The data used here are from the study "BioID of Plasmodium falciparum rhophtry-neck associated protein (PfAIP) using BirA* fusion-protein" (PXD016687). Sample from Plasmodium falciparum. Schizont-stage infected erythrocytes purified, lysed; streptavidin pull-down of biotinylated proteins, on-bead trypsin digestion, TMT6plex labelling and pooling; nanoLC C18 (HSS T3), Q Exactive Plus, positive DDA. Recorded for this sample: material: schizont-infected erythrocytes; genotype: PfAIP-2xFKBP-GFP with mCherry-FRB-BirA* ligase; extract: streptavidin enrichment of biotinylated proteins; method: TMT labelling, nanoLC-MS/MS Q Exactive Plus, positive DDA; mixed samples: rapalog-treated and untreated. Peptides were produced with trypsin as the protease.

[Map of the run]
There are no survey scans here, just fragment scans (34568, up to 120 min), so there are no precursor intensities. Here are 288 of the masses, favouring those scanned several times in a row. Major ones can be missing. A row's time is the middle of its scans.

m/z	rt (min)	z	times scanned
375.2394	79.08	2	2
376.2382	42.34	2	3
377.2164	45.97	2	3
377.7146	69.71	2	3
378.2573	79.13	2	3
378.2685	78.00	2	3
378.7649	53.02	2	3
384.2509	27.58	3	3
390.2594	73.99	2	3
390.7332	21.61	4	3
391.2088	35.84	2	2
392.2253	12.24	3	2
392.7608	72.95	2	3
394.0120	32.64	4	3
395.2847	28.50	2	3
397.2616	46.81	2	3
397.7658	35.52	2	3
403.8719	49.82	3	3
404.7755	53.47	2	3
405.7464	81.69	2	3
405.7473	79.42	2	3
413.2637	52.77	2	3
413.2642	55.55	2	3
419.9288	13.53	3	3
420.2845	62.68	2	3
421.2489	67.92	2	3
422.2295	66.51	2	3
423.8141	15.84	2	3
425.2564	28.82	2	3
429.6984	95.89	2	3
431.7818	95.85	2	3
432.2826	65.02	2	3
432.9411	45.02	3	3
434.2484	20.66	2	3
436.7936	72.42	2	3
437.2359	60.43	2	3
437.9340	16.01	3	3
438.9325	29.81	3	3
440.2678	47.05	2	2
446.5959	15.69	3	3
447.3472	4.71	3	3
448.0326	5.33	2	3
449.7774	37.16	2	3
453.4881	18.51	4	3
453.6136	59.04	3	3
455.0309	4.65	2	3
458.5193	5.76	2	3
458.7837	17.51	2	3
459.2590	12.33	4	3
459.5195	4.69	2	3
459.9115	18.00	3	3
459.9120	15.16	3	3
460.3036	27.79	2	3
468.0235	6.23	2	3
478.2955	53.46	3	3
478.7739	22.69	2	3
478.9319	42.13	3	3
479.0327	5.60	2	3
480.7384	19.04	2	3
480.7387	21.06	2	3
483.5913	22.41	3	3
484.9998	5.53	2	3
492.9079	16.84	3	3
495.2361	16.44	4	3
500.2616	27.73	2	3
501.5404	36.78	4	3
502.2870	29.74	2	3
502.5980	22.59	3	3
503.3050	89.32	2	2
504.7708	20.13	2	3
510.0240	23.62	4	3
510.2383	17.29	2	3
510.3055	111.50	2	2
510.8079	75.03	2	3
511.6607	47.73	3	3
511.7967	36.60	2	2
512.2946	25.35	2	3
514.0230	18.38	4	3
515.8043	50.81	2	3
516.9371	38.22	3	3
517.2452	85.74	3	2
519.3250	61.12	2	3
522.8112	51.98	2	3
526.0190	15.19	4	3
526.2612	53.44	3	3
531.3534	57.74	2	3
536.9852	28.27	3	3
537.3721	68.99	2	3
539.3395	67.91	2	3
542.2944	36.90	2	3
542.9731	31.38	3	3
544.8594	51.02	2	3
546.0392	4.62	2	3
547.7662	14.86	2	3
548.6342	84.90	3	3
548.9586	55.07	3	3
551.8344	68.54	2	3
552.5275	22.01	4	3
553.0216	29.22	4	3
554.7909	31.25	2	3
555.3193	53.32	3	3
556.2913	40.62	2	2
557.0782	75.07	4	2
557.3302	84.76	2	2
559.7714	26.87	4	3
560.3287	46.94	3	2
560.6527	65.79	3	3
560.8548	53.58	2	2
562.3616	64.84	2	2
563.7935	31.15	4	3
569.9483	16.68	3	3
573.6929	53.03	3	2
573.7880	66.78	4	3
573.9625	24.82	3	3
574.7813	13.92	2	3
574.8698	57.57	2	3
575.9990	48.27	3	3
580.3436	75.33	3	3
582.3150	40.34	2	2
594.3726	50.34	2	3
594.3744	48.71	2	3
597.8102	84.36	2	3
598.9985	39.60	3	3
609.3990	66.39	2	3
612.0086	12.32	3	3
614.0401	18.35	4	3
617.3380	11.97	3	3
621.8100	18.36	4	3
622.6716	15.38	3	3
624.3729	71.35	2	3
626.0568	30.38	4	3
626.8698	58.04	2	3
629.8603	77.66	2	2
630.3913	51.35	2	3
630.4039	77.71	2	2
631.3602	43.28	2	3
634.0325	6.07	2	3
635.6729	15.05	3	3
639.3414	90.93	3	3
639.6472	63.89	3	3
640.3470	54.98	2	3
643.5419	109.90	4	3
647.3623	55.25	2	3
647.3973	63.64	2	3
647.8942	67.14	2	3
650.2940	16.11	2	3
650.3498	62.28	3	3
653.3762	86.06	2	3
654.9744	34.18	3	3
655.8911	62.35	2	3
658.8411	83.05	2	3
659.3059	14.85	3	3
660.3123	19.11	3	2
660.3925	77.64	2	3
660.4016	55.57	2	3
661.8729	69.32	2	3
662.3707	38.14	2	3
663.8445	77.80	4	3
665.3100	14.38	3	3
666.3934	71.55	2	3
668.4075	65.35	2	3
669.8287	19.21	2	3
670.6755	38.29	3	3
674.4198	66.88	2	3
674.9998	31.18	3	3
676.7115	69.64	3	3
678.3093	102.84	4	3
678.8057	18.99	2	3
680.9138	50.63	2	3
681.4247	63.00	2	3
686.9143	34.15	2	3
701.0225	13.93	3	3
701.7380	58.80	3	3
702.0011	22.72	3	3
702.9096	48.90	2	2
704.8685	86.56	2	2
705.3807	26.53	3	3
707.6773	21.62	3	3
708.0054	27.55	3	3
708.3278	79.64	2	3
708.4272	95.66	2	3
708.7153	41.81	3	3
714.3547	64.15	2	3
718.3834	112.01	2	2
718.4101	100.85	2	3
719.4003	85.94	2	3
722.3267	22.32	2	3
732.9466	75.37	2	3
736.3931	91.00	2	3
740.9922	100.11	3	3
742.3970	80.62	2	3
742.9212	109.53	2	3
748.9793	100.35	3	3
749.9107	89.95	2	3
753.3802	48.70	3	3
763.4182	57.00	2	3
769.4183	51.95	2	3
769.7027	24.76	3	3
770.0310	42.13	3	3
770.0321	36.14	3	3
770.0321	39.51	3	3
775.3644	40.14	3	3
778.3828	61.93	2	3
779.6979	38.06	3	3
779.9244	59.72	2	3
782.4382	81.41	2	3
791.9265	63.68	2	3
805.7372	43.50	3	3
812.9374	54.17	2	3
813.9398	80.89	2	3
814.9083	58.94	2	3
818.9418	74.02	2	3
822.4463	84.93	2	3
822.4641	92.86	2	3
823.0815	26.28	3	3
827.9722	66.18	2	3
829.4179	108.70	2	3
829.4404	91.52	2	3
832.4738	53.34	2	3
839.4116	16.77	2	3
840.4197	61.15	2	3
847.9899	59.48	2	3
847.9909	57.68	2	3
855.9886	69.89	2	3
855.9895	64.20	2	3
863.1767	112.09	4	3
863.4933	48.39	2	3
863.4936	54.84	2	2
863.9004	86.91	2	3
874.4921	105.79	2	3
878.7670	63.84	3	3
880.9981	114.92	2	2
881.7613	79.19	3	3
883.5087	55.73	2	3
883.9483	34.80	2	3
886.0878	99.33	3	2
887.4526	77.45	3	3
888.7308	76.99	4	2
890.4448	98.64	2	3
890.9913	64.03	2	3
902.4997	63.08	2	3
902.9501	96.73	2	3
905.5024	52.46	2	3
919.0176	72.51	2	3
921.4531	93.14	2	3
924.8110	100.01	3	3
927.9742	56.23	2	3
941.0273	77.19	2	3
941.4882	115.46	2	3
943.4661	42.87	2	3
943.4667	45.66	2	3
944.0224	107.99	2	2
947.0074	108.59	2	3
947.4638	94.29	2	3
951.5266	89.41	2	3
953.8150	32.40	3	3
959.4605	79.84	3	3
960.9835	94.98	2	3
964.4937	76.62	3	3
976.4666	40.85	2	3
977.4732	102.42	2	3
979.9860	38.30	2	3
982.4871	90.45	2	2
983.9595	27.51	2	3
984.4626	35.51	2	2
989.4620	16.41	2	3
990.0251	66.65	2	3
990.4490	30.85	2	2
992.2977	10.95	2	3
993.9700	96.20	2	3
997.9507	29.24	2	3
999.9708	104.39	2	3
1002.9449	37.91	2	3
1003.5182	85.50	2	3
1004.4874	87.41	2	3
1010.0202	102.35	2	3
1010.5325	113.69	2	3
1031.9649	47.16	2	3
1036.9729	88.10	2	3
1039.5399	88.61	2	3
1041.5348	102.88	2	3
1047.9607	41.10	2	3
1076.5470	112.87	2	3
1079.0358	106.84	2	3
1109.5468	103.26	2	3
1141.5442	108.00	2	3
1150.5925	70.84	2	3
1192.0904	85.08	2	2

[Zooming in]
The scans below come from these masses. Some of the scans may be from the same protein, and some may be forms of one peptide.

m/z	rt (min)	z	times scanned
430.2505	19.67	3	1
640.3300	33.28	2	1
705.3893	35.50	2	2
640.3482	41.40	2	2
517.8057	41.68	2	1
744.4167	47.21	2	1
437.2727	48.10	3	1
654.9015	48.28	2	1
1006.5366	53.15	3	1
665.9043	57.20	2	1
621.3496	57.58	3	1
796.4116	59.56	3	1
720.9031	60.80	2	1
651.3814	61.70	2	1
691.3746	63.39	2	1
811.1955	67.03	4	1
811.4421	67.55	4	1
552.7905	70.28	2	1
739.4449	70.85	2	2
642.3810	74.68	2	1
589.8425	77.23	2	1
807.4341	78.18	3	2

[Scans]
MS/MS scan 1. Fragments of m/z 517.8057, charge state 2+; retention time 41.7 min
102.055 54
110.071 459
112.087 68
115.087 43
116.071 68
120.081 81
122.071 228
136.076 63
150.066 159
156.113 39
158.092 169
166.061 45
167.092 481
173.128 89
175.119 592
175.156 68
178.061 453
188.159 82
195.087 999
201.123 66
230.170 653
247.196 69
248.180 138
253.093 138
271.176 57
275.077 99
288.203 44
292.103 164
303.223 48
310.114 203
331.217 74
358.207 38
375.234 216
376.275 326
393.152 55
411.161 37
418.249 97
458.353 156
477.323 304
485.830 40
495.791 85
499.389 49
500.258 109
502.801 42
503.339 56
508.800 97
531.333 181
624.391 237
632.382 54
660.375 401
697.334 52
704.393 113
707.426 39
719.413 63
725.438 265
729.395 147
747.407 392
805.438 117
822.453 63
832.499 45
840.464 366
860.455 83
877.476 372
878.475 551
Proposed sequence: (tmt)-TSLESIR
Est. probability: 99%
Alternative assignments: none
Source protein: carbamoyl-phosphate synthase (ammonia) (Q27732)
Fragment annotation: 175.119: y1, 288.203: y2, 375.234: y3, 704.393: y6, 331.217: b1, 418.249: b2, 531.333: b3, 660.375: b4, 747.407: b5, 158.092: y1-NH3, 271.176: y2-NH3, 358.207: y3-NH3, 729.395: b5-H2O, 303.223: a1, 503.339: a3, 632.382: a4, 719.413: a5, 508.800: parent-H2O 2+, 102.055: immonium E, 112.087: immonium R-NH3, 230.170: tag ion

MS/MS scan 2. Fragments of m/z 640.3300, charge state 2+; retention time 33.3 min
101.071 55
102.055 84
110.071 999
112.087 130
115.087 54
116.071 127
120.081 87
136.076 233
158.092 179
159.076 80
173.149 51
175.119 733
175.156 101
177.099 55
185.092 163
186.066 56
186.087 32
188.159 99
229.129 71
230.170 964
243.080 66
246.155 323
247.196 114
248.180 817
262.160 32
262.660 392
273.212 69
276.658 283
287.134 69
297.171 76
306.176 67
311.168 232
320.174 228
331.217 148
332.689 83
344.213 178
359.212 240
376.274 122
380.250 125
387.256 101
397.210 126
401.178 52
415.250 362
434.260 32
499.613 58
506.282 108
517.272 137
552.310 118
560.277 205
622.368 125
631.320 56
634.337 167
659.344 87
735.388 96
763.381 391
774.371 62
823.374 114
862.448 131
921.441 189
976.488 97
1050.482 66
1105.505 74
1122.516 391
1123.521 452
Proposed sequence: (tmt)-EFQEVNER
Est. probability: 99%
Alternative assignments: none
Source protein: Plasmodium RESA N-terminal domain-containing protein (PF3D7_0532300, Q8I3F1)
Fragment annotation: 175.119: y1, 517.272: y4, 774.371: y6, 921.441: y7, 359.212: b1, 506.282: b2, 634.337: b3, 763.381: b4, 862.448: b5, 976.488: b6, 158.092: y1-NH3, 287.134: y2-NH3, 401.178: y3-NH3, 331.217: a1, 735.388: a4, 631.320: parent-H2O 2+, 101.071: immonium Q, 102.055: immonium E, 112.087: immonium R-NH3, 120.081: immonium F, 230.170: tag ion

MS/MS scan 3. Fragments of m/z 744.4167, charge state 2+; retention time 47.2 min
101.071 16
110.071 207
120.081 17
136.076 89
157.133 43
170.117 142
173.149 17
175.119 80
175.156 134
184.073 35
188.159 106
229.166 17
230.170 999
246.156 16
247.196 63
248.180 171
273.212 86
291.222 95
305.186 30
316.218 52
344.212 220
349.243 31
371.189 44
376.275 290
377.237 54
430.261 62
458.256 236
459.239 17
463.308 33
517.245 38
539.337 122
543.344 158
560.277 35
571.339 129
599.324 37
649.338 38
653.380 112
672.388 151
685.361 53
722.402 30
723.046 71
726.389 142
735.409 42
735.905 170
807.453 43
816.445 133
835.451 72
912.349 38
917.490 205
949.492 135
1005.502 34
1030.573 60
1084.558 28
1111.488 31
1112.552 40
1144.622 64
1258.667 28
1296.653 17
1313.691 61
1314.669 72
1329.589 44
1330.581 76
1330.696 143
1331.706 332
Proposed sequence: (tmt)-NNITYNYK(tmt)
Est. probability: 99%
Alternative assignments: none
Source protein: carbamoyl-phosphate synthase (ammonia) (Q27732)
Fragment annotation: 376.275: y1, 539.337: y2, 653.380: y3, 816.445: y4, 917.490: y5, 1030.573: y6, 1144.622: y7, 344.212: b1, 458.256: b2, 571.339: b3, 672.388: b4, 835.451: b5, 949.492: b6, 1112.552: b7, 316.218: a1, 430.261: a2, 543.344: a3, 807.453: a5, 1084.558: a7, 735.409: parent-H2O 2+, 735.905: parent-NH3 2+, 136.076: immonium Y, 230.170: tag ion

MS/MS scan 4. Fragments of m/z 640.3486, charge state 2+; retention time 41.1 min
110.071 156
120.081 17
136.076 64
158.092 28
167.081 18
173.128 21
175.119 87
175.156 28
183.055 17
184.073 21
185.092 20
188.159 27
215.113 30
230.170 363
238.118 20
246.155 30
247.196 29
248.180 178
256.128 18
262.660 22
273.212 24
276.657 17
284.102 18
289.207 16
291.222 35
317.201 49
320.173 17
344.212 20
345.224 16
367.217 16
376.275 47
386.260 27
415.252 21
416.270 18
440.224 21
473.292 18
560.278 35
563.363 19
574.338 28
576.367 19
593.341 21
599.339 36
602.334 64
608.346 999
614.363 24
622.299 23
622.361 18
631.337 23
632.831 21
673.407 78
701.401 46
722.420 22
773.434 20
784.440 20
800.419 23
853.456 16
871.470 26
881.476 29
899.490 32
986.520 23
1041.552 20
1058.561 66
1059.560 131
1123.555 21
Proposed sequence: (tmt)-SVGEVM(ox)SIGR
Est. probability: 90%
Alternative assignments: none
Source protein: carbamoyl-phosphate synthase (ammonia) (Q27732)
Fragment annotation: 175.119: y1, 345.224: y3, 317.201: b1, 416.270: b2, 473.292: b3, 602.334: b4, 701.401: b5, 158.092: y1-NH3, 215.113: y2-NH3, 614.363: y6-CH4SO, 899.490: y9-CH4SO, 784.440: b6-CH4SO, 871.470: b7-CH4SO, 289.207: a1, 574.338: a4, 673.407: a5, 608.346: parent-CH4SO 2+, 631.337: parent-H2O 2+, 230.170: tag ion

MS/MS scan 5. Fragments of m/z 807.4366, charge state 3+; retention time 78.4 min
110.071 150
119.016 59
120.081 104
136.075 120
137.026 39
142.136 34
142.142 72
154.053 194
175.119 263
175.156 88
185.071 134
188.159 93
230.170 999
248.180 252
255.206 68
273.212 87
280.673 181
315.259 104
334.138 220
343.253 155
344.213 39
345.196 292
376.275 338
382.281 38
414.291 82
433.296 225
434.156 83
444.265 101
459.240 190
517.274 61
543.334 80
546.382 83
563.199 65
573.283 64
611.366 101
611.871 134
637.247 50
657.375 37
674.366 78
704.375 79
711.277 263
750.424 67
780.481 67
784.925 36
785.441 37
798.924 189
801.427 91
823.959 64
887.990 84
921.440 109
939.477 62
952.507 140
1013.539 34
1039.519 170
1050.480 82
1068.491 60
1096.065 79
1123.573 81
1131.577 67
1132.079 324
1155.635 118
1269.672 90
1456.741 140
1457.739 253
Compared with scan 2, this peptide measures about 1140.64 Da heavier. Recurring here: scan 2's y1, y4 and y7.
Proposed sequence: (tmt)-LAENQVEK(tmt)EFQEVNER
Est. probability: 99%
Alternative assignments: none
Source protein: Plasmodium RESA N-terminal domain-containing protein (PF3D7_0532300, Q8I3F1)
Fragment annotation: 175.119: y1, 517.274: y4, 921.440: y7, 1050.480: y8, 704.375: y9 2+, 939.477: y13 2+, 1039.519: y15 2+, 343.253: b1, 414.291: b2, 543.334: b3, 657.375: b4, 785.441: b5, 1013.539: b7, 750.424: b9 2+, 823.959: b10 2+, 887.990: b11 2+, 952.507: b12 2+, 315.259: a1, 801.427: parent-H2O 3+, 120.081: immonium F, 230.170: tag ion

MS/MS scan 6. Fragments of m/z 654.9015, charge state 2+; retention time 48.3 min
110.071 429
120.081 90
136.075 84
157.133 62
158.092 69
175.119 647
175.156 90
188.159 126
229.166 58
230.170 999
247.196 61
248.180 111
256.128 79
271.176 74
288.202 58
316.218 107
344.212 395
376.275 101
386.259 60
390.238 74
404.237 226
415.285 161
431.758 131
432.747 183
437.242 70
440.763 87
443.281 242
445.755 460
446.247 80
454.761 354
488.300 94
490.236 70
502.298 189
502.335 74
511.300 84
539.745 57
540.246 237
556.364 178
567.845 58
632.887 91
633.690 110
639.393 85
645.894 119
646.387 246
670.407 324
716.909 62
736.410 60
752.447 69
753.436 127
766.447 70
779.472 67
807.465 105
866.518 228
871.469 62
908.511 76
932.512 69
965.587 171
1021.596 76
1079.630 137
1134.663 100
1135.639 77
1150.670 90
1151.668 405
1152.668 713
Proposed sequence: (tmt)-NVINHTLLR
Est. probability: 99%
Alternative assignments: none
Source protein: carbamoyl-phosphate synthase (ammonia) (Q27732)
Fragment annotation: 175.119: y1, 288.202: y2, 502.335: y4, 639.393: y5, 753.436: y6, 866.518: y7, 965.587: y8, 344.212: b1, 443.281: b2, 556.364: b3, 670.407: b4, 807.465: b5, 404.237: b5 2+, 908.511: b6, 454.761: b6 2+, 1021.596: b7, 511.300: b7 2+, 567.845: b8 2+, 158.092: y1-NH3, 271.176: y2-NH3, 736.410: y6-NH3, 445.755: b6-H2O 2+, 446.247: b6-NH3 2+, 502.298: b7-H2O 2+, 316.218: a1, 415.285: a2, 779.472: a5, 645.894: parent-H2O 2+, 646.387: parent-NH3 2+, 110.071: immonium H, 230.170: tag ion

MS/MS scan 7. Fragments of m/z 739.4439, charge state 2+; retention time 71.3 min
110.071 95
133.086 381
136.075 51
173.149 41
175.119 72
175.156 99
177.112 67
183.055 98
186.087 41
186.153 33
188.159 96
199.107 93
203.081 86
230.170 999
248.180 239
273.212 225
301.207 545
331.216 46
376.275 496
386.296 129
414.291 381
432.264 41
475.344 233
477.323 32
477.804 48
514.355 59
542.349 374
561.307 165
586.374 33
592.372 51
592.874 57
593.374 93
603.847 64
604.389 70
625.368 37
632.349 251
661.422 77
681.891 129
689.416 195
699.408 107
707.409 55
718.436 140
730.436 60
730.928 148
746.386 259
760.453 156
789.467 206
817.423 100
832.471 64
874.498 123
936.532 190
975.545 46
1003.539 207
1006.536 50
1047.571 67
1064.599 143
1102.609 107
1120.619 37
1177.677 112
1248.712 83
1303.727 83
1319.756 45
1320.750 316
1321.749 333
Proposed sequence: (tmt)-AIQFANEVK(tmt)
Est. probability: 99%
Alternative assignments: none
Source protein: carbamoyl-phosphate synthase (ammonia) (Q27732)
Fragment annotation: 376.275: y1, 475.344: y2, 604.389: y3, 789.467: y5, 936.532: y6, 1064.599: y7, 1177.677: y8, 301.207: b1, 414.291: b2, 542.349: b3, 689.416: b4, 760.453: b5, 874.498: b6, 1003.539: b7, 1102.609: b8, 586.374: y3-H2O, 1047.571: y7-NH3, 273.212: a1, 386.296: a2, 514.355: a3, 661.422: a4, 975.545: a7, 730.436: parent-H2O 2+, 730.928: parent-NH3 2+, 186.087: internal AN, 230.170: tag ion

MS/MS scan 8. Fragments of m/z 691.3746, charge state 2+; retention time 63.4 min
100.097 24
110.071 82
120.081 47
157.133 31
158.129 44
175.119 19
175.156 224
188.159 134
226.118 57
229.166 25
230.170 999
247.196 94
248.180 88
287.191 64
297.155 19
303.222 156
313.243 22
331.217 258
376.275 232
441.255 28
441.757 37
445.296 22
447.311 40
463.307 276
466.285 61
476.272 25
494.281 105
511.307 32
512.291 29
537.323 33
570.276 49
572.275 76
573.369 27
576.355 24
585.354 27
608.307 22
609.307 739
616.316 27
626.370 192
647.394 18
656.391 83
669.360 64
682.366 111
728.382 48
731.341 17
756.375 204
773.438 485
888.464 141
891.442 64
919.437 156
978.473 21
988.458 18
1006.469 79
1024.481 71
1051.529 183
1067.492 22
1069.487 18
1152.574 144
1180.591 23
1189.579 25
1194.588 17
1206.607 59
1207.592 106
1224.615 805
Proposed sequence: (tmt)-TYDFYSK(tmt)
Est. probability: 99%
Alternative assignments: none
Source protein: carbamoyl-phosphate synthase (ammonia) (Q27732)
Fragment annotation: 376.275: y1, 463.307: y2, 626.370: y3, 773.438: y4, 888.464: y5, 1051.529: y6, 331.217: b1, 494.281: b2, 609.307: b3, 756.375: b4, 919.437: b5, 1006.469: b6, 445.296: y2-H2O, 476.272: b2-H2O, 988.458: b6-H2O, 303.222: a1, 466.285: a2, 728.382: a4, 891.442: a5, 978.473: a6, 682.366: parent-H2O 2+, 120.081: immonium F, 230.170: tag ion

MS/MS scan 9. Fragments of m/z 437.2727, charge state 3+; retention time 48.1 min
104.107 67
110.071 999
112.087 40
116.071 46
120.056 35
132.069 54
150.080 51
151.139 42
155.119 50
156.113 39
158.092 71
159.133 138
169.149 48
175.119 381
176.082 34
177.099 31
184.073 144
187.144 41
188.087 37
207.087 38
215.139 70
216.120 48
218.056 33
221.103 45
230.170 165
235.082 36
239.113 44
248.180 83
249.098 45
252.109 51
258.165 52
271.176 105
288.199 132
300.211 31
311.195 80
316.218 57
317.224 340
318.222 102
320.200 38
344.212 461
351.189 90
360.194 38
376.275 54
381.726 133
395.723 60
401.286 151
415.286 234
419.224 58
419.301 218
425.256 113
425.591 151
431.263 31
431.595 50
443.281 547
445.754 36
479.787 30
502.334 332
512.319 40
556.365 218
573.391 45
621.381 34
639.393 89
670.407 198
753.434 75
Proposed sequence: (tmt)-NVINHTLLR selected as M+1
Est. probability: 99%
Alternative assignments: none
Source protein: carbamoyl-phosphate synthase (ammonia) (Q27732)
Fragment annotation: 175.119: y1, 288.199: y2, 401.286: y3, 502.334: y4, 639.393: y5, 320.200: y5 2+, 753.434: y6, 344.212: b1, 443.281: b2, 556.365: b3, 670.407: b4, 158.092: y1-NH3, 271.176: y2-NH3, 621.381: y5-H2O, 311.195: y5-H2O 2+, 395.723: b5-NH3 2+, 445.754: b6-H2O 2+, 316.218: a1, 415.286: a2, 431.263: parent-NH3 3+, 187.144: internal TL-CO, 215.139: internal TL, 221.103: internal HT-H2O, 239.113: internal HT, 252.109: internal NH, 110.071: immonium H, 112.087: immonium R-NH3, 230.170: tag ion, 431.595: parent-NH3 3+ isotope

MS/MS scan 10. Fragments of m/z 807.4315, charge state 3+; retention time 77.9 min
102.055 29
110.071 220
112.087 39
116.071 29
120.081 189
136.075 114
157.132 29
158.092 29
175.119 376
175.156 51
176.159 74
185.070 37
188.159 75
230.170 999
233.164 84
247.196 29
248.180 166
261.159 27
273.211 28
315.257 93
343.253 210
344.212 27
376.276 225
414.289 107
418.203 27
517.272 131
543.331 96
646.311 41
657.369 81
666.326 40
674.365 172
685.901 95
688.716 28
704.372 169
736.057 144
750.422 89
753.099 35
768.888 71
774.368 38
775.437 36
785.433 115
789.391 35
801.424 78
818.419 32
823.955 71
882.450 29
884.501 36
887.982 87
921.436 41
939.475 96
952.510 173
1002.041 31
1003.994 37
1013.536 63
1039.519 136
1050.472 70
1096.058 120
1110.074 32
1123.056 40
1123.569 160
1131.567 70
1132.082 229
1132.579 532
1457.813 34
The same precursor as scan 5. Shared peaks include scan 5's b12 2+, y1, y4, y7, y8, y9 2+, y13 2+ and y15 2+.
Proposed sequence: (tmt)-LAENQVEK(tmt)EFQEVNER
Est. probability: 99%
Alternative assignments: none
Source protein: Plasmodium RESA N-terminal domain-containing protein (PF3D7_0532300, Q8I3F1)
Fragment annotation: 175.119: y1, 418.203: y3, 517.272: y4, 646.311: y5, 774.368: y6, 921.436: y7, 1050.472: y8, 704.372: y9 2+, 768.888: y10 2+, 818.419: y11 2+, 882.450: y12 2+, 939.475: y13 2+, 1003.994: y14 2+, 1039.519: y15 2+, 343.253: b1, 414.289: b2, 543.331: b3, 657.369: b4, 785.433: b5, 884.501: b6, 1013.536: b7, 685.901: b8 2+, 750.422: b9 2+, 823.955: b10 2+, 887.982: b11 2+, 952.510: b12 2+, 1002.041: b13 2+, 1123.569: b15 2+, 158.092: y1-NH3, 315.257: a1, 801.424: parent-H2O 3+, 102.055: immonium E, 112.087: immonium R-NH3, 120.081: immonium F, 230.170: tag ion

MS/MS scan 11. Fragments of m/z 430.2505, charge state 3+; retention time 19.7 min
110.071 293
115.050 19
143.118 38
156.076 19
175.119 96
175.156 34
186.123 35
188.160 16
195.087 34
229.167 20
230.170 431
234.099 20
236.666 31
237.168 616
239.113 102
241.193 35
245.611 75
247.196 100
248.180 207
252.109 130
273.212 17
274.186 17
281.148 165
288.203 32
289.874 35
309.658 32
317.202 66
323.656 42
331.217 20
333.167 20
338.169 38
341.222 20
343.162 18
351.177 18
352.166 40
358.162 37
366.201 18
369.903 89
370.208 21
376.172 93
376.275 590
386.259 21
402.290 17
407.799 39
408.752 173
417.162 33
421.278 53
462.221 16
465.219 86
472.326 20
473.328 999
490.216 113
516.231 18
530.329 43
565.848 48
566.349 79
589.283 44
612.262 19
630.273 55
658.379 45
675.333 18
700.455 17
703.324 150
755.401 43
Proposed sequence: THHNVGGLPK(tmt)
Est. probability: 99%
Alternative assignments: none
Source protein: GMP synthase [glutamine-hydrolyzing] (GMPS, Q8IJR9)
Fragment annotation: 376.275: y1, 473.328: y2, 237.168: y2 2+, 700.455: y5, 239.113: b2, 376.172: b3, 490.216: b4, 245.611: b4 2+, 589.283: b5, 323.656: b6 2+, 703.324: b7, 352.166: b7 2+, 358.162: b3-H2O, 343.162: b7-H2O 2+, 462.221: a4, 675.333: a7, 115.050: internal GG, 252.109: internal HN, 351.177: internal HNV, 110.071: immonium H, 230.170: tag ion

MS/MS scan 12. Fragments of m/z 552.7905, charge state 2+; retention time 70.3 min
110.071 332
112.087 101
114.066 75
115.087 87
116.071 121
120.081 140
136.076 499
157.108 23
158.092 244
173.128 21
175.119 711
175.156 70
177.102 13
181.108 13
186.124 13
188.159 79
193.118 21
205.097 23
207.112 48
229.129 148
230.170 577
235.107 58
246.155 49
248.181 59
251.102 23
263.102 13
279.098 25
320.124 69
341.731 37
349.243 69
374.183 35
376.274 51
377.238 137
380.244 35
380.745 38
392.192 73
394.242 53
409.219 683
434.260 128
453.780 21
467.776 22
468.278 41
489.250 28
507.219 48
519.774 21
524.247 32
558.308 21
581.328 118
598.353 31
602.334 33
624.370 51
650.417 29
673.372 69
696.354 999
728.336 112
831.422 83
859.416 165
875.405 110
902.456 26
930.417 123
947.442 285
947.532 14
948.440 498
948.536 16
Proposed sequence: (tmt)-FGFDYAR
Est. probability: 99%
Alternative assignments: none
Source protein: AP2 domain transcription factor AP2-O2, putative (PF3D7_0516800, Q8I3U0)
Fragment annotation: 175.119: y1, 246.155: y2, 409.219: y3, 524.247: y4, 728.336: y6, 377.238: b1, 434.260: b2, 581.328: b3, 696.354: b4, 859.416: b5, 157.108: y1-H2O, 158.092: y1-NH3, 229.129: y2-NH3, 392.192: y3-NH3, 507.219: y4-NH3, 349.243: a1, 831.422: a5, 177.102: internal GF-CO, 205.097: internal GF, 207.112: internal YA-CO, 235.107: internal YA, 251.102: internal DY-CO, 263.102: internal FD, 279.098: internal DY, 320.124: internal GFD, 112.087: immonium R-NH3, 120.081: immonium F, 136.076: immonium Y, 230.170: tag ion

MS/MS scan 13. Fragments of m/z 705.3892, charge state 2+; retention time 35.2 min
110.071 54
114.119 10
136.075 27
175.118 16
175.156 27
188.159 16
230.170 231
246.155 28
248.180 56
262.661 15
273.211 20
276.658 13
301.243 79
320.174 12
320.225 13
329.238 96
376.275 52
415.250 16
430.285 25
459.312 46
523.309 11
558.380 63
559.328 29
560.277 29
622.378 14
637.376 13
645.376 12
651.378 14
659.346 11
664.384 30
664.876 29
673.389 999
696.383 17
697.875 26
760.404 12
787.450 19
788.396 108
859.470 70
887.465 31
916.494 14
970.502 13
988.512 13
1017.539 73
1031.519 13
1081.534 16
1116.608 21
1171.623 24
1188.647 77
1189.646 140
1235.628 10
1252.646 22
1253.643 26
Proposed sequence: (tmt)-VTENDVM(ox)K(tmt)
Est. probability: 99%
Alternative assignments: none
Source protein: carbamoyl-phosphate synthase (ammonia) (Q27732)
Fragment annotation: 376.275: y1, 523.309: y2, 622.378: y3, 1081.534: y7, 329.238: b1, 430.285: b2, 559.328: b3, 788.396: b5, 887.465: b6, 459.312: y2-CH4SO, 558.380: y3-CH4SO, 787.450: y5-CH4SO, 916.494: y6-CH4SO, 1017.539: y7-CH4SO, 970.502: b7-CH4SO, 301.243: a1, 760.404: a5, 859.470: a6, 673.389: parent-CH4SO 2+, 696.383: parent-H2O 2+, 230.170: tag ion

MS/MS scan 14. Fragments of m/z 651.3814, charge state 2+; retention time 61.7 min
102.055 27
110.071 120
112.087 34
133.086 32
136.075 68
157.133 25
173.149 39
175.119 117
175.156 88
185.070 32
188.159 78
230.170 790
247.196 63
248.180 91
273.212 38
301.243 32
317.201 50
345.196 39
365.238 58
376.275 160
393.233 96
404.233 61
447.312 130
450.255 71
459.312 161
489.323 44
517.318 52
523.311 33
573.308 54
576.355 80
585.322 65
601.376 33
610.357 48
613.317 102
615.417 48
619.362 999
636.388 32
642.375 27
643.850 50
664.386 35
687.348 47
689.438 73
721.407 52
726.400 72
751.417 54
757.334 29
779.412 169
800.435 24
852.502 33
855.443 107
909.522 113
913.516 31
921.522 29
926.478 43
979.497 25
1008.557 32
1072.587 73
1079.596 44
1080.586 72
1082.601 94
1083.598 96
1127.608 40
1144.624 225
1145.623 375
Proposed sequence: (tmt)-YGYLEAK(tmt)
Est. probability: 99%
Alternative assignments: none
Source protein: AP2 domain transcription factor AP2-O2, putative (PF3D7_0516800, Q8I3U0)
Fragment annotation: 376.275: y1, 447.312: y2, 576.355: y3, 689.438: y4, 852.502: y5, 909.522: y6, 393.233: b1, 450.255: b2, 613.317: b3, 726.400: b4, 855.443: b5, 926.478: b6, 365.238: a1, 585.322: a3, 642.375: parent-H2O 2+, 102.055: immonium E, 136.075: immonium Y, 230.170: tag ion

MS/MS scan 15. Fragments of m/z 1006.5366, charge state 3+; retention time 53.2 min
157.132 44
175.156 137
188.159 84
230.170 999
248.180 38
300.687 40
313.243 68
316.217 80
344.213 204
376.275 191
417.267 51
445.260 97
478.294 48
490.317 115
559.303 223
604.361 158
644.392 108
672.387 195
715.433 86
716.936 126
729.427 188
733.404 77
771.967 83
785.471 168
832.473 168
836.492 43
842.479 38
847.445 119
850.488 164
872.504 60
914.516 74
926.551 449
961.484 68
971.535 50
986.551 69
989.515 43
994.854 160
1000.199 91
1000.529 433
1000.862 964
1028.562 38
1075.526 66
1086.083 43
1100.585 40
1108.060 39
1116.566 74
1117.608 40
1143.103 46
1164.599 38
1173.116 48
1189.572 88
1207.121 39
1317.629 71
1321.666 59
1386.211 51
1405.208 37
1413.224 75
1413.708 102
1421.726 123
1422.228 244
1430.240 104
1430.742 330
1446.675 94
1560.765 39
Proposed sequence: (tmt)-NTNILSNNK(tmt)IEQNNNNENNK(tmt) selected as M+1
Est. probability: 99%
Alternative assignments: none
Source protein: carbamoyl-phosphate synthase (ammonia) (Q27732)
Fragment annotation: 376.275: y1, 490.317: y2, 604.361: y3, 733.404: y4, 847.445: y5, 961.484: y6, 1075.526: y7, 1189.572: y8, 1317.629: y9, 1446.675: y10, 1116.566: y15 2+, 1173.116: y16 2+, 344.213: b1, 445.260: b2, 559.303: b3, 672.387: b4, 785.471: b5, 872.504: b6, 986.551: b7, 1100.585: b8, 729.427: b9 2+, 850.488: b11 2+, 914.516: b12 2+, 971.535: b13 2+, 1028.562: b14 2+, 1207.121: b17 2+, 1108.060: y15-NH3 2+, 1164.599: y16-NH3 2+, 316.217: a1, 417.267: a2, 644.392: a4, 1000.199: parent-H2O 3+, 1000.529: parent-NH3 3+, 230.170: tag ion, 1000.862: parent-NH3 3+ isotope

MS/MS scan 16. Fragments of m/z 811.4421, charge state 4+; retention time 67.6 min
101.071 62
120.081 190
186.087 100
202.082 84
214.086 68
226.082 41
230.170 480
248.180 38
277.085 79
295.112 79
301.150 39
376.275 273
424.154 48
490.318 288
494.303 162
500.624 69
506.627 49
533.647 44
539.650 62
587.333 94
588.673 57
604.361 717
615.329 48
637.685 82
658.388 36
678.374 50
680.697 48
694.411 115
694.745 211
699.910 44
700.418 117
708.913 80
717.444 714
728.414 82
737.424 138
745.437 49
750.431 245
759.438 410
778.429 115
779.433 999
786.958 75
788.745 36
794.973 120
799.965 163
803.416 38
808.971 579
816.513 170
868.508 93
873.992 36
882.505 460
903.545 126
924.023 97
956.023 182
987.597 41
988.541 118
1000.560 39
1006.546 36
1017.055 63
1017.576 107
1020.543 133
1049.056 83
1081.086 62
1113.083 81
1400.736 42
Proposed sequence: (tmt)-K(tmt)REDINTTTVFM(ox)EGQNSVINNK(tmt) selected as M+1
Est. probability: 95%
Alternative assignments: none
Source protein: carbamoyl-phosphate synthase (ammonia) (Q27732)
Fragment annotation: 376.275: y1, 490.318: y2, 604.361: y3, 717.444: y4, 816.513: y5, 903.545: y6, 987.597: b4, 494.303: b4 2+, 658.388: b7 2+, 708.913: b8 2+, 759.438: b9 2+, 506.627: b9 3+, 808.971: b10 2+, 539.650: b10 3+, 882.505: b11 2+, 588.673: b11 3+, 956.023: b12 2+, 637.685: b12 3+, 1020.543: b13 2+, 680.697: b13 3+, 1049.056: b14 2+, 1113.083: b15 2+, 587.333: y3-NH3, 700.418: y4-NH3, 1000.560: y7-NH3, 699.910: b8-H2O 2+, 750.431: b9-H2O 2+, 799.965: b10-H2O 2+, 873.992: b11-NH3 2+, 186.087: internal GQ, 202.082: internal NS, 277.085: internal M(ox)E, 295.112: internal FM(ox), 301.150: internal NSV, 424.154: internal FM(ox)E, 101.071: immonium Q, 120.081: immonium F, 230.170: tag ion

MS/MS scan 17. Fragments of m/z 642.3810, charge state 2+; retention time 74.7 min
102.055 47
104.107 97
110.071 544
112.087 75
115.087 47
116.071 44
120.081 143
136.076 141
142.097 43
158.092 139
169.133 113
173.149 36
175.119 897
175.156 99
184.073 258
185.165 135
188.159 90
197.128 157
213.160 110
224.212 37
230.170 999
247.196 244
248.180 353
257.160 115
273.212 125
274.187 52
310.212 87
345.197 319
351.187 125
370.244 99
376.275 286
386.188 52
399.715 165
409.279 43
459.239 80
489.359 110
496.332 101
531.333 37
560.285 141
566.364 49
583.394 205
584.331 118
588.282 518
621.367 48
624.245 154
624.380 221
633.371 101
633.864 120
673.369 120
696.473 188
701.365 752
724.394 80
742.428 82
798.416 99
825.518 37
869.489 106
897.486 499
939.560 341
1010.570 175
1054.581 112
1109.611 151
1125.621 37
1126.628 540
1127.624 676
Proposed sequence: (tmt)-DNELPVLVR
Est. probability: 99%
Alternative assignments: none
Source protein: Uncharacterized protein (PF3D7_0104500, Q8I294)
Fragment annotation: 175.119: y1, 274.187: y2, 583.394: y5, 696.473: y6, 825.518: y7, 939.560: y8, 345.197: b1, 459.239: b2, 588.282: b3, 701.365: b4, 798.416: b5, 897.486: b6, 1010.570: b7, 158.092: y1-NH3, 257.160: y2-NH3, 370.244: y3-NH3, 566.364: y5-NH3, 560.285: a3, 673.369: a4, 869.489: a6, 633.371: parent-H2O 2+, 633.864: parent-NH3 2+, 310.212: internal LPV, 409.279: internal PVLV, 102.055: immonium E, 112.087: immonium R-NH3, 230.170: tag ion

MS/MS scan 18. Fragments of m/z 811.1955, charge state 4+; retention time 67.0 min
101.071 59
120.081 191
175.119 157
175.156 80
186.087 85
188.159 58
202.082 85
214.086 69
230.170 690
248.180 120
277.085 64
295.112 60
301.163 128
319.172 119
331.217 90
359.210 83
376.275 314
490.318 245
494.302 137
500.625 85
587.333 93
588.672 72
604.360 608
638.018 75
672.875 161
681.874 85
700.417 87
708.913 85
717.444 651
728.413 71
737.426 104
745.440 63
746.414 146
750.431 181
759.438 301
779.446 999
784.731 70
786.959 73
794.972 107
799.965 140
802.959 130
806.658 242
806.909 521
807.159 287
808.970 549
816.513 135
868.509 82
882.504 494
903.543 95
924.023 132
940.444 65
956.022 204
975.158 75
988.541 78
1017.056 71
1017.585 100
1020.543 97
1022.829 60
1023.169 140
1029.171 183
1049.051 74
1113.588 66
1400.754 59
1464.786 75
Proposed sequence: (tmt)-K(tmt)REDINTTTVFM(ox)EGQNSVINNK(tmt)
Est. probability: 99%
Alternative assignments: none
Source protein: carbamoyl-phosphate synthase (ammonia) (Q27732)
Fragment annotation: 376.275: y1, 490.318: y2, 604.360: y3, 717.444: y4, 816.513: y5, 903.543: y6, 1017.585: y7, 494.302: b4 2+, 708.913: b8 2+, 759.438: b9 2+, 808.970: b10 2+, 882.504: b11 2+, 588.672: b11 3+, 956.022: b12 2+, 1020.543: b13 2+, 1049.051: b14 2+, 587.333: y3-NH3, 700.417: y4-NH3, 750.431: b9-H2O 2+, 799.965: b10-H2O 2+, 186.087: internal GQ, 202.082: internal NS, 277.085: internal M(ox)E, 295.112: internal FM(ox), 101.071: immonium Q, 120.081: immonium F, 230.170: tag ion

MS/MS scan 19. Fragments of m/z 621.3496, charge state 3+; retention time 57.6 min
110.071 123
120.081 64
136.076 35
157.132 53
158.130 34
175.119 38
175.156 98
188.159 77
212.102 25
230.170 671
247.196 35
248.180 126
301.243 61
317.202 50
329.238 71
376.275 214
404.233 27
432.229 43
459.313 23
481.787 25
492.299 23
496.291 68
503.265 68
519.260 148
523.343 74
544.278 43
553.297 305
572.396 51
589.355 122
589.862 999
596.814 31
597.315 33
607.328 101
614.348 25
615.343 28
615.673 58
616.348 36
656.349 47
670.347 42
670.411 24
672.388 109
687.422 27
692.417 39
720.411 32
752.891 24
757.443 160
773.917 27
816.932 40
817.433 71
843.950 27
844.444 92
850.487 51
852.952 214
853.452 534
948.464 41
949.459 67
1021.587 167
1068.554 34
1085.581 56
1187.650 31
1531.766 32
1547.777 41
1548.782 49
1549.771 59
Proposed sequence: (tmt)-SSDK(tmt)NDSFFK(tmt)
Est. probability: 99%
Alternative assignments: none
Source protein: carbamoyl-phosphate synthase (ammonia) (Q27732)
Fragment annotation: 376.275: y1, 523.343: y2, 670.411: y3, 757.443: y4, 672.388: y7 2+, 317.202: b1, 404.233: b2, 519.260: b3, 553.297: b6 2+, 596.814: b7 2+, 670.347: b8 2+, 615.343: parent-H2O 3+, 615.673: parent-NH3 3+, 120.081: immonium F, 230.170: tag ion, 597.315: b7 2+ isotope

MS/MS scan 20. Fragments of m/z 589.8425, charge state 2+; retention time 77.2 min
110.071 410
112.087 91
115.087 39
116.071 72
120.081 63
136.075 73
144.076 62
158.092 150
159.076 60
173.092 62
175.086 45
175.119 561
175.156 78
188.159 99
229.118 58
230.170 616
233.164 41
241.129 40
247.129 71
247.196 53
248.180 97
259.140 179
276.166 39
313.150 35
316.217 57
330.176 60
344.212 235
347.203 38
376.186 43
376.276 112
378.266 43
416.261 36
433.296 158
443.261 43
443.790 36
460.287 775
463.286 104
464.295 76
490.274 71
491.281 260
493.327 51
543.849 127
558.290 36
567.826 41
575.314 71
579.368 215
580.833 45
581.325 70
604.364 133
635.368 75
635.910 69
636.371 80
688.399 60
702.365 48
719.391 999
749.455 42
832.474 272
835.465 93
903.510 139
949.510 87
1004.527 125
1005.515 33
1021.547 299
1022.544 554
Proposed sequence: (tmt)-NFIDLATR
Est. probability: 99%
Alternative assignments: none
Source protein: carbamoyl-phosphate synthase (ammonia) (Q27732)
Fragment annotation: 175.119: y1, 276.166: y2, 347.203: y3, 460.287: y4, 575.314: y5, 688.399: y6, 835.465: y7, 344.212: b1, 491.281: b2, 604.364: b3, 719.391: b4, 832.474: b5, 903.510: b6, 158.092: y1-NH3, 259.140: y2-NH3, 330.176: y3-NH3, 443.261: y4-NH3, 558.290: y5-NH3, 702.365: b4-NH3, 316.217: a1, 463.286: a2, 580.833: parent-H2O 2+, 581.325: parent-NH3 2+, 173.092: internal AT, 229.118: internal ID, 376.186: internal FID, 112.087: immonium R-NH3, 120.081: immonium F, 230.170: tag ion

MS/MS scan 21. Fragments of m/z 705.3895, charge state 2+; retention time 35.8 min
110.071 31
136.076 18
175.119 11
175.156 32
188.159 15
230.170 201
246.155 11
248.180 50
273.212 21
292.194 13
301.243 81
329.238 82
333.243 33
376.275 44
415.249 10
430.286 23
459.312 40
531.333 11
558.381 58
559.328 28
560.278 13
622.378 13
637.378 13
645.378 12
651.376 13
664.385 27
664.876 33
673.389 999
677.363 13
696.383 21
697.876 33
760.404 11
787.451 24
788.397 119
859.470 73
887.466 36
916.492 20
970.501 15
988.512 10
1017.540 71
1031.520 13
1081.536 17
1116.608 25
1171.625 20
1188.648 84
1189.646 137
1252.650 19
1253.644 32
Same precursor as scan 13. The peaks in common include that scan's b1, b2, b3, b5, b6, y1, y3 and y7.
Proposed sequence: (tmt)-VTENDVM(ox)K(tmt)
Est. probability: 99%
Alternative assignments: none
Source protein: carbamoyl-phosphate synthase (ammonia) (Q27732)
Fragment annotation: 376.275: y1, 622.378: y3, 1081.536: y7, 329.238: b1, 430.286: b2, 559.328: b3, 788.397: b5, 887.466: b6, 459.312: y2-CH4SO, 558.381: y3-CH4SO, 787.451: y5-CH4SO, 916.492: y6-CH4SO, 1017.540: y7-CH4SO, 970.501: b7-CH4SO, 301.243: a1, 531.333: a3, 760.404: a5, 859.470: a6, 673.389: parent-CH4SO 2+, 696.383: parent-H2O 2+, 230.170: tag ion

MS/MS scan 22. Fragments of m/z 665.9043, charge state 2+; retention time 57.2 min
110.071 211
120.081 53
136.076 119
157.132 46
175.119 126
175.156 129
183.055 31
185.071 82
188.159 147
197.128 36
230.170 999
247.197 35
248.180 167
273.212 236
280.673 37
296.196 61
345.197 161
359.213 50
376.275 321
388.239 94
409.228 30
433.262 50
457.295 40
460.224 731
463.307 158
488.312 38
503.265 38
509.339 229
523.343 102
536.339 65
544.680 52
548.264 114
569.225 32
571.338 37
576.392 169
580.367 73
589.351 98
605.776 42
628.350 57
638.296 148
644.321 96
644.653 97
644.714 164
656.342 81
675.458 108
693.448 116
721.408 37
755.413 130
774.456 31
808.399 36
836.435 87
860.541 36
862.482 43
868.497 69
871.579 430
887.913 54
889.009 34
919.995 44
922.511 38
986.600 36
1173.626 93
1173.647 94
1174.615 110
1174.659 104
Proposed sequence: (tmt)-DN(deam)PVVISK(tmt)
Est. probability: 99%
Alternative assignments: none
Source protein: carbamoyl-phosphate synthase (ammonia) (Q27732)
Fragment annotation: 376.275: y1, 463.307: y2, 576.392: y3, 675.458: y4, 871.579: y6, 986.600: y7, 345.197: b1, 460.224: b2, 656.342: b4, 755.413: b5, 868.497: b6, 628.350: a4, 296.196: internal PVV, 230.170: tag ion

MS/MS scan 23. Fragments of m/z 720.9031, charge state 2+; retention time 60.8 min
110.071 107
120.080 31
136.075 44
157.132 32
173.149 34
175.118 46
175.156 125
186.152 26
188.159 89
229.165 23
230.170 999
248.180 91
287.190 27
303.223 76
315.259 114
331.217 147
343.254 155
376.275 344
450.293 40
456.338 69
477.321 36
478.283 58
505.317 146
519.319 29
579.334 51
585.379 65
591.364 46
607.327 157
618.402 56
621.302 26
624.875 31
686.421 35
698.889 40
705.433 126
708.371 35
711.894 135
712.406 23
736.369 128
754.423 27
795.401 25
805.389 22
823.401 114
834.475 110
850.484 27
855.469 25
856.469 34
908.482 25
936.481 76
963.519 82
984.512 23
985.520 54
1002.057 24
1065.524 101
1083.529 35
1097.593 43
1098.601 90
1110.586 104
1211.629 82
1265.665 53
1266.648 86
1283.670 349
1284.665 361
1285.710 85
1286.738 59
Proposed sequence: (tmt)-TFEESIQ(deam)K(tmt)
Est. probability: 99%
Alternative assignments: none
Source protein: carbamoyl-phosphate synthase (ammonia) (Q27732)
Fragment annotation: 376.275: y1, 505.317: y2, 618.402: y3, 705.433: y4, 834.475: y5, 963.519: y6, 1110.586: y7, 331.217: b1, 478.283: b2, 607.327: b3, 736.369: b4, 823.401: b5, 936.481: b6, 1065.524: b7, 805.389: b5-H2O, 303.223: a1, 450.293: a2, 579.334: a3, 708.371: a4, 795.401: a5, 711.894: parent-H2O 2+, 120.080: immonium F, 230.170: tag ion

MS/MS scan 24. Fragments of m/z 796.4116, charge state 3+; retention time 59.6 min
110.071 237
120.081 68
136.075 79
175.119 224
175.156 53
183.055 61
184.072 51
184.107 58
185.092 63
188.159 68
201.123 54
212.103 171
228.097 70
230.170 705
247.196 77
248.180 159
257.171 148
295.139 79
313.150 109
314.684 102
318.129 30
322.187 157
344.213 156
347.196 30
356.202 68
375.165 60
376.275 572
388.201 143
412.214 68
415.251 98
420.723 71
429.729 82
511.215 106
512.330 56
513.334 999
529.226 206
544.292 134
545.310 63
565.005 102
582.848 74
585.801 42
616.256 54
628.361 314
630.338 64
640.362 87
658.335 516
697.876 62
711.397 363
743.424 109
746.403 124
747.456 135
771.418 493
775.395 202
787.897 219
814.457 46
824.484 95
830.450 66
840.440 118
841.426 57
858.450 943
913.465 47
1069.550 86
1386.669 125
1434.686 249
Proposed sequence: (tmt)-NAENISPNTTDLIM(ox)N(deam)HK(tmt)
Est. probability: 99%
Alternative assignments: none
Source protein: carbamoyl-phosphate synthase (ammonia) (Q27732)
Fragment annotation: 376.275: y1, 513.334: y2, 257.171: y2 2+, 628.361: y3, 314.684: y3 2+, 775.395: y4, 388.201: y4 2+, 344.213: b1, 415.251: b2, 544.292: b3, 658.335: b4, 771.418: b5, 858.450: b6, 1069.550: b8, 1386.669: b11, 711.397: y4-CH4SO, 356.202: y4-CH4SO 2+, 824.484: y5-CH4SO, 913.465: y14-H2O 2+, 840.440: b6-H2O, 841.426: b6-NH3, 630.338: a4, 743.424: a5, 184.107: internal PN-CO, 185.092: internal SP, 201.123: internal IS, 212.103: internal PN, 295.139: internal PNT-H2O, 313.150: internal PNT, 318.129: internal TTD, 529.226: internal PNTTD, 110.071: immonium H, 230.170: tag ion

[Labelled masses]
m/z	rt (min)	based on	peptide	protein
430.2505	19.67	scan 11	THHNVGGLPK(tmt)	GMPS
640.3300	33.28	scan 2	(tmt)-EFQEVNER	Plasmodium RESA N-terminal domain-containing protein (Q8I3F1)
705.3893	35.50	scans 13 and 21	(tmt)-VTENDVM(ox)K(tmt)	carbamoyl-phosphate synthase (ammonia) (Q27732)
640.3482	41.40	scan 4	(tmt)-SVGEVM(ox)SIGR	carbamoyl-phosphate synthase (ammonia) (Q27732)
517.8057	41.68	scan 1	(tmt)-TSLESIR	carbamoyl-phosphate synthase (ammonia) (Q27732)
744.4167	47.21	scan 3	(tmt)-NNITYNYK(tmt)	carbamoyl-phosphate synthase (ammonia) (Q27732)
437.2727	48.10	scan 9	(tmt)-NVINHTLLR selected as M+1	carbamoyl-phosphate synthase (ammonia) (Q27732)
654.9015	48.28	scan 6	(tmt)-NVINHTLLR	carbamoyl-phosphate synthase (ammonia) (Q27732)
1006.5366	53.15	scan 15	(tmt)-NTNILSNNK(tmt)IEQNNNNENNK(tmt) selected as M+1	carbamoyl-phosphate synthase (ammonia) (Q27732)
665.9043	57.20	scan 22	(tmt)-DN(deam)PVVISK(tmt)	carbamoyl-phosphate synthase (ammonia) (Q27732)
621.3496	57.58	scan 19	(tmt)-SSDK(tmt)NDSFFK(tmt)	carbamoyl-phosphate synthase (ammonia) (Q27732)
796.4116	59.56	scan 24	(tmt)-NAENISPNTTDLIM(ox)N(deam)HK(tmt)	carbamoyl-phosphate synthase (ammonia) (Q27732)
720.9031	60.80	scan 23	(tmt)-TFEESIQ(deam)K(tmt)	carbamoyl-phosphate synthase (ammonia) (Q27732)
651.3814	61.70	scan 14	(tmt)-YGYLEAK(tmt)	AP2 domain transcription factor AP2-O2, putative (Q8I3U0)
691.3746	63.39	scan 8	(tmt)-TYDFYSK(tmt)	carbamoyl-phosphate synthase (ammonia) (Q27732)
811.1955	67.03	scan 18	(tmt)-K(tmt)REDINTTTVFM(ox)EGQNSVINNK(tmt)	carbamoyl-phosphate synthase (ammonia) (Q27732)
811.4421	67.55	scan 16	(tmt)-K(tmt)REDINTTTVFM(ox)EGQNSVINNK(tmt) selected as M+1	carbamoyl-phosphate synthase (ammonia) (Q27732)
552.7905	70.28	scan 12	(tmt)-FGFDYAR	AP2 domain transcription factor AP2-O2, putative (Q8I3U0)
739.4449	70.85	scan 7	(tmt)-AIQFANEVK(tmt)	carbamoyl-phosphate synthase (ammonia) (Q27732)
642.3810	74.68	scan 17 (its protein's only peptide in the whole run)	(tmt)-DNELPVLVR	Uncharacterized protein (Q8I294) (rests on one peptide)
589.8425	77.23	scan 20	(tmt)-NFIDLATR	carbamoyl-phosphate synthase (ammonia) (Q27732)
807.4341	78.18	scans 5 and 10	(tmt)-LAENQVEK(tmt)EFQEVNER	Plasmodium RESA N-terminal domain-containing protein (Q8I3F1)

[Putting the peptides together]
- Scans 1, 3, 4, 6, 7, 8, 9, 13, 15, 16, 18, 19, 20, 21, 22, 23 and 24: 14 peptides of carbamoyl-phosphate synthase (ammonia) (Q27732). These scans cover residues 260-267, 315-323, 347-356, 392-411, 801-807, 1060-1077, 1203-1210, 1428-1449, 1997-2005, 2043-2050, 2156-2163, 2272-2278 and 2302-2318 of its 2391 residues.
- Scans 2, 5 and 10: 2 peptides of Plasmodium RESA N-terminal domain-containing protein (PF3D7_0532300, Q8I3F1). These scans cover residues 442-457 of its 509 residues.
- Scans 12 and 14: 2 peptides of AP2 domain transcription factor AP2-O2, putative (PF3D7_0516800, Q8I3U0). These scans cover residues 985-991 and 1838-1844 of its 2378 residues.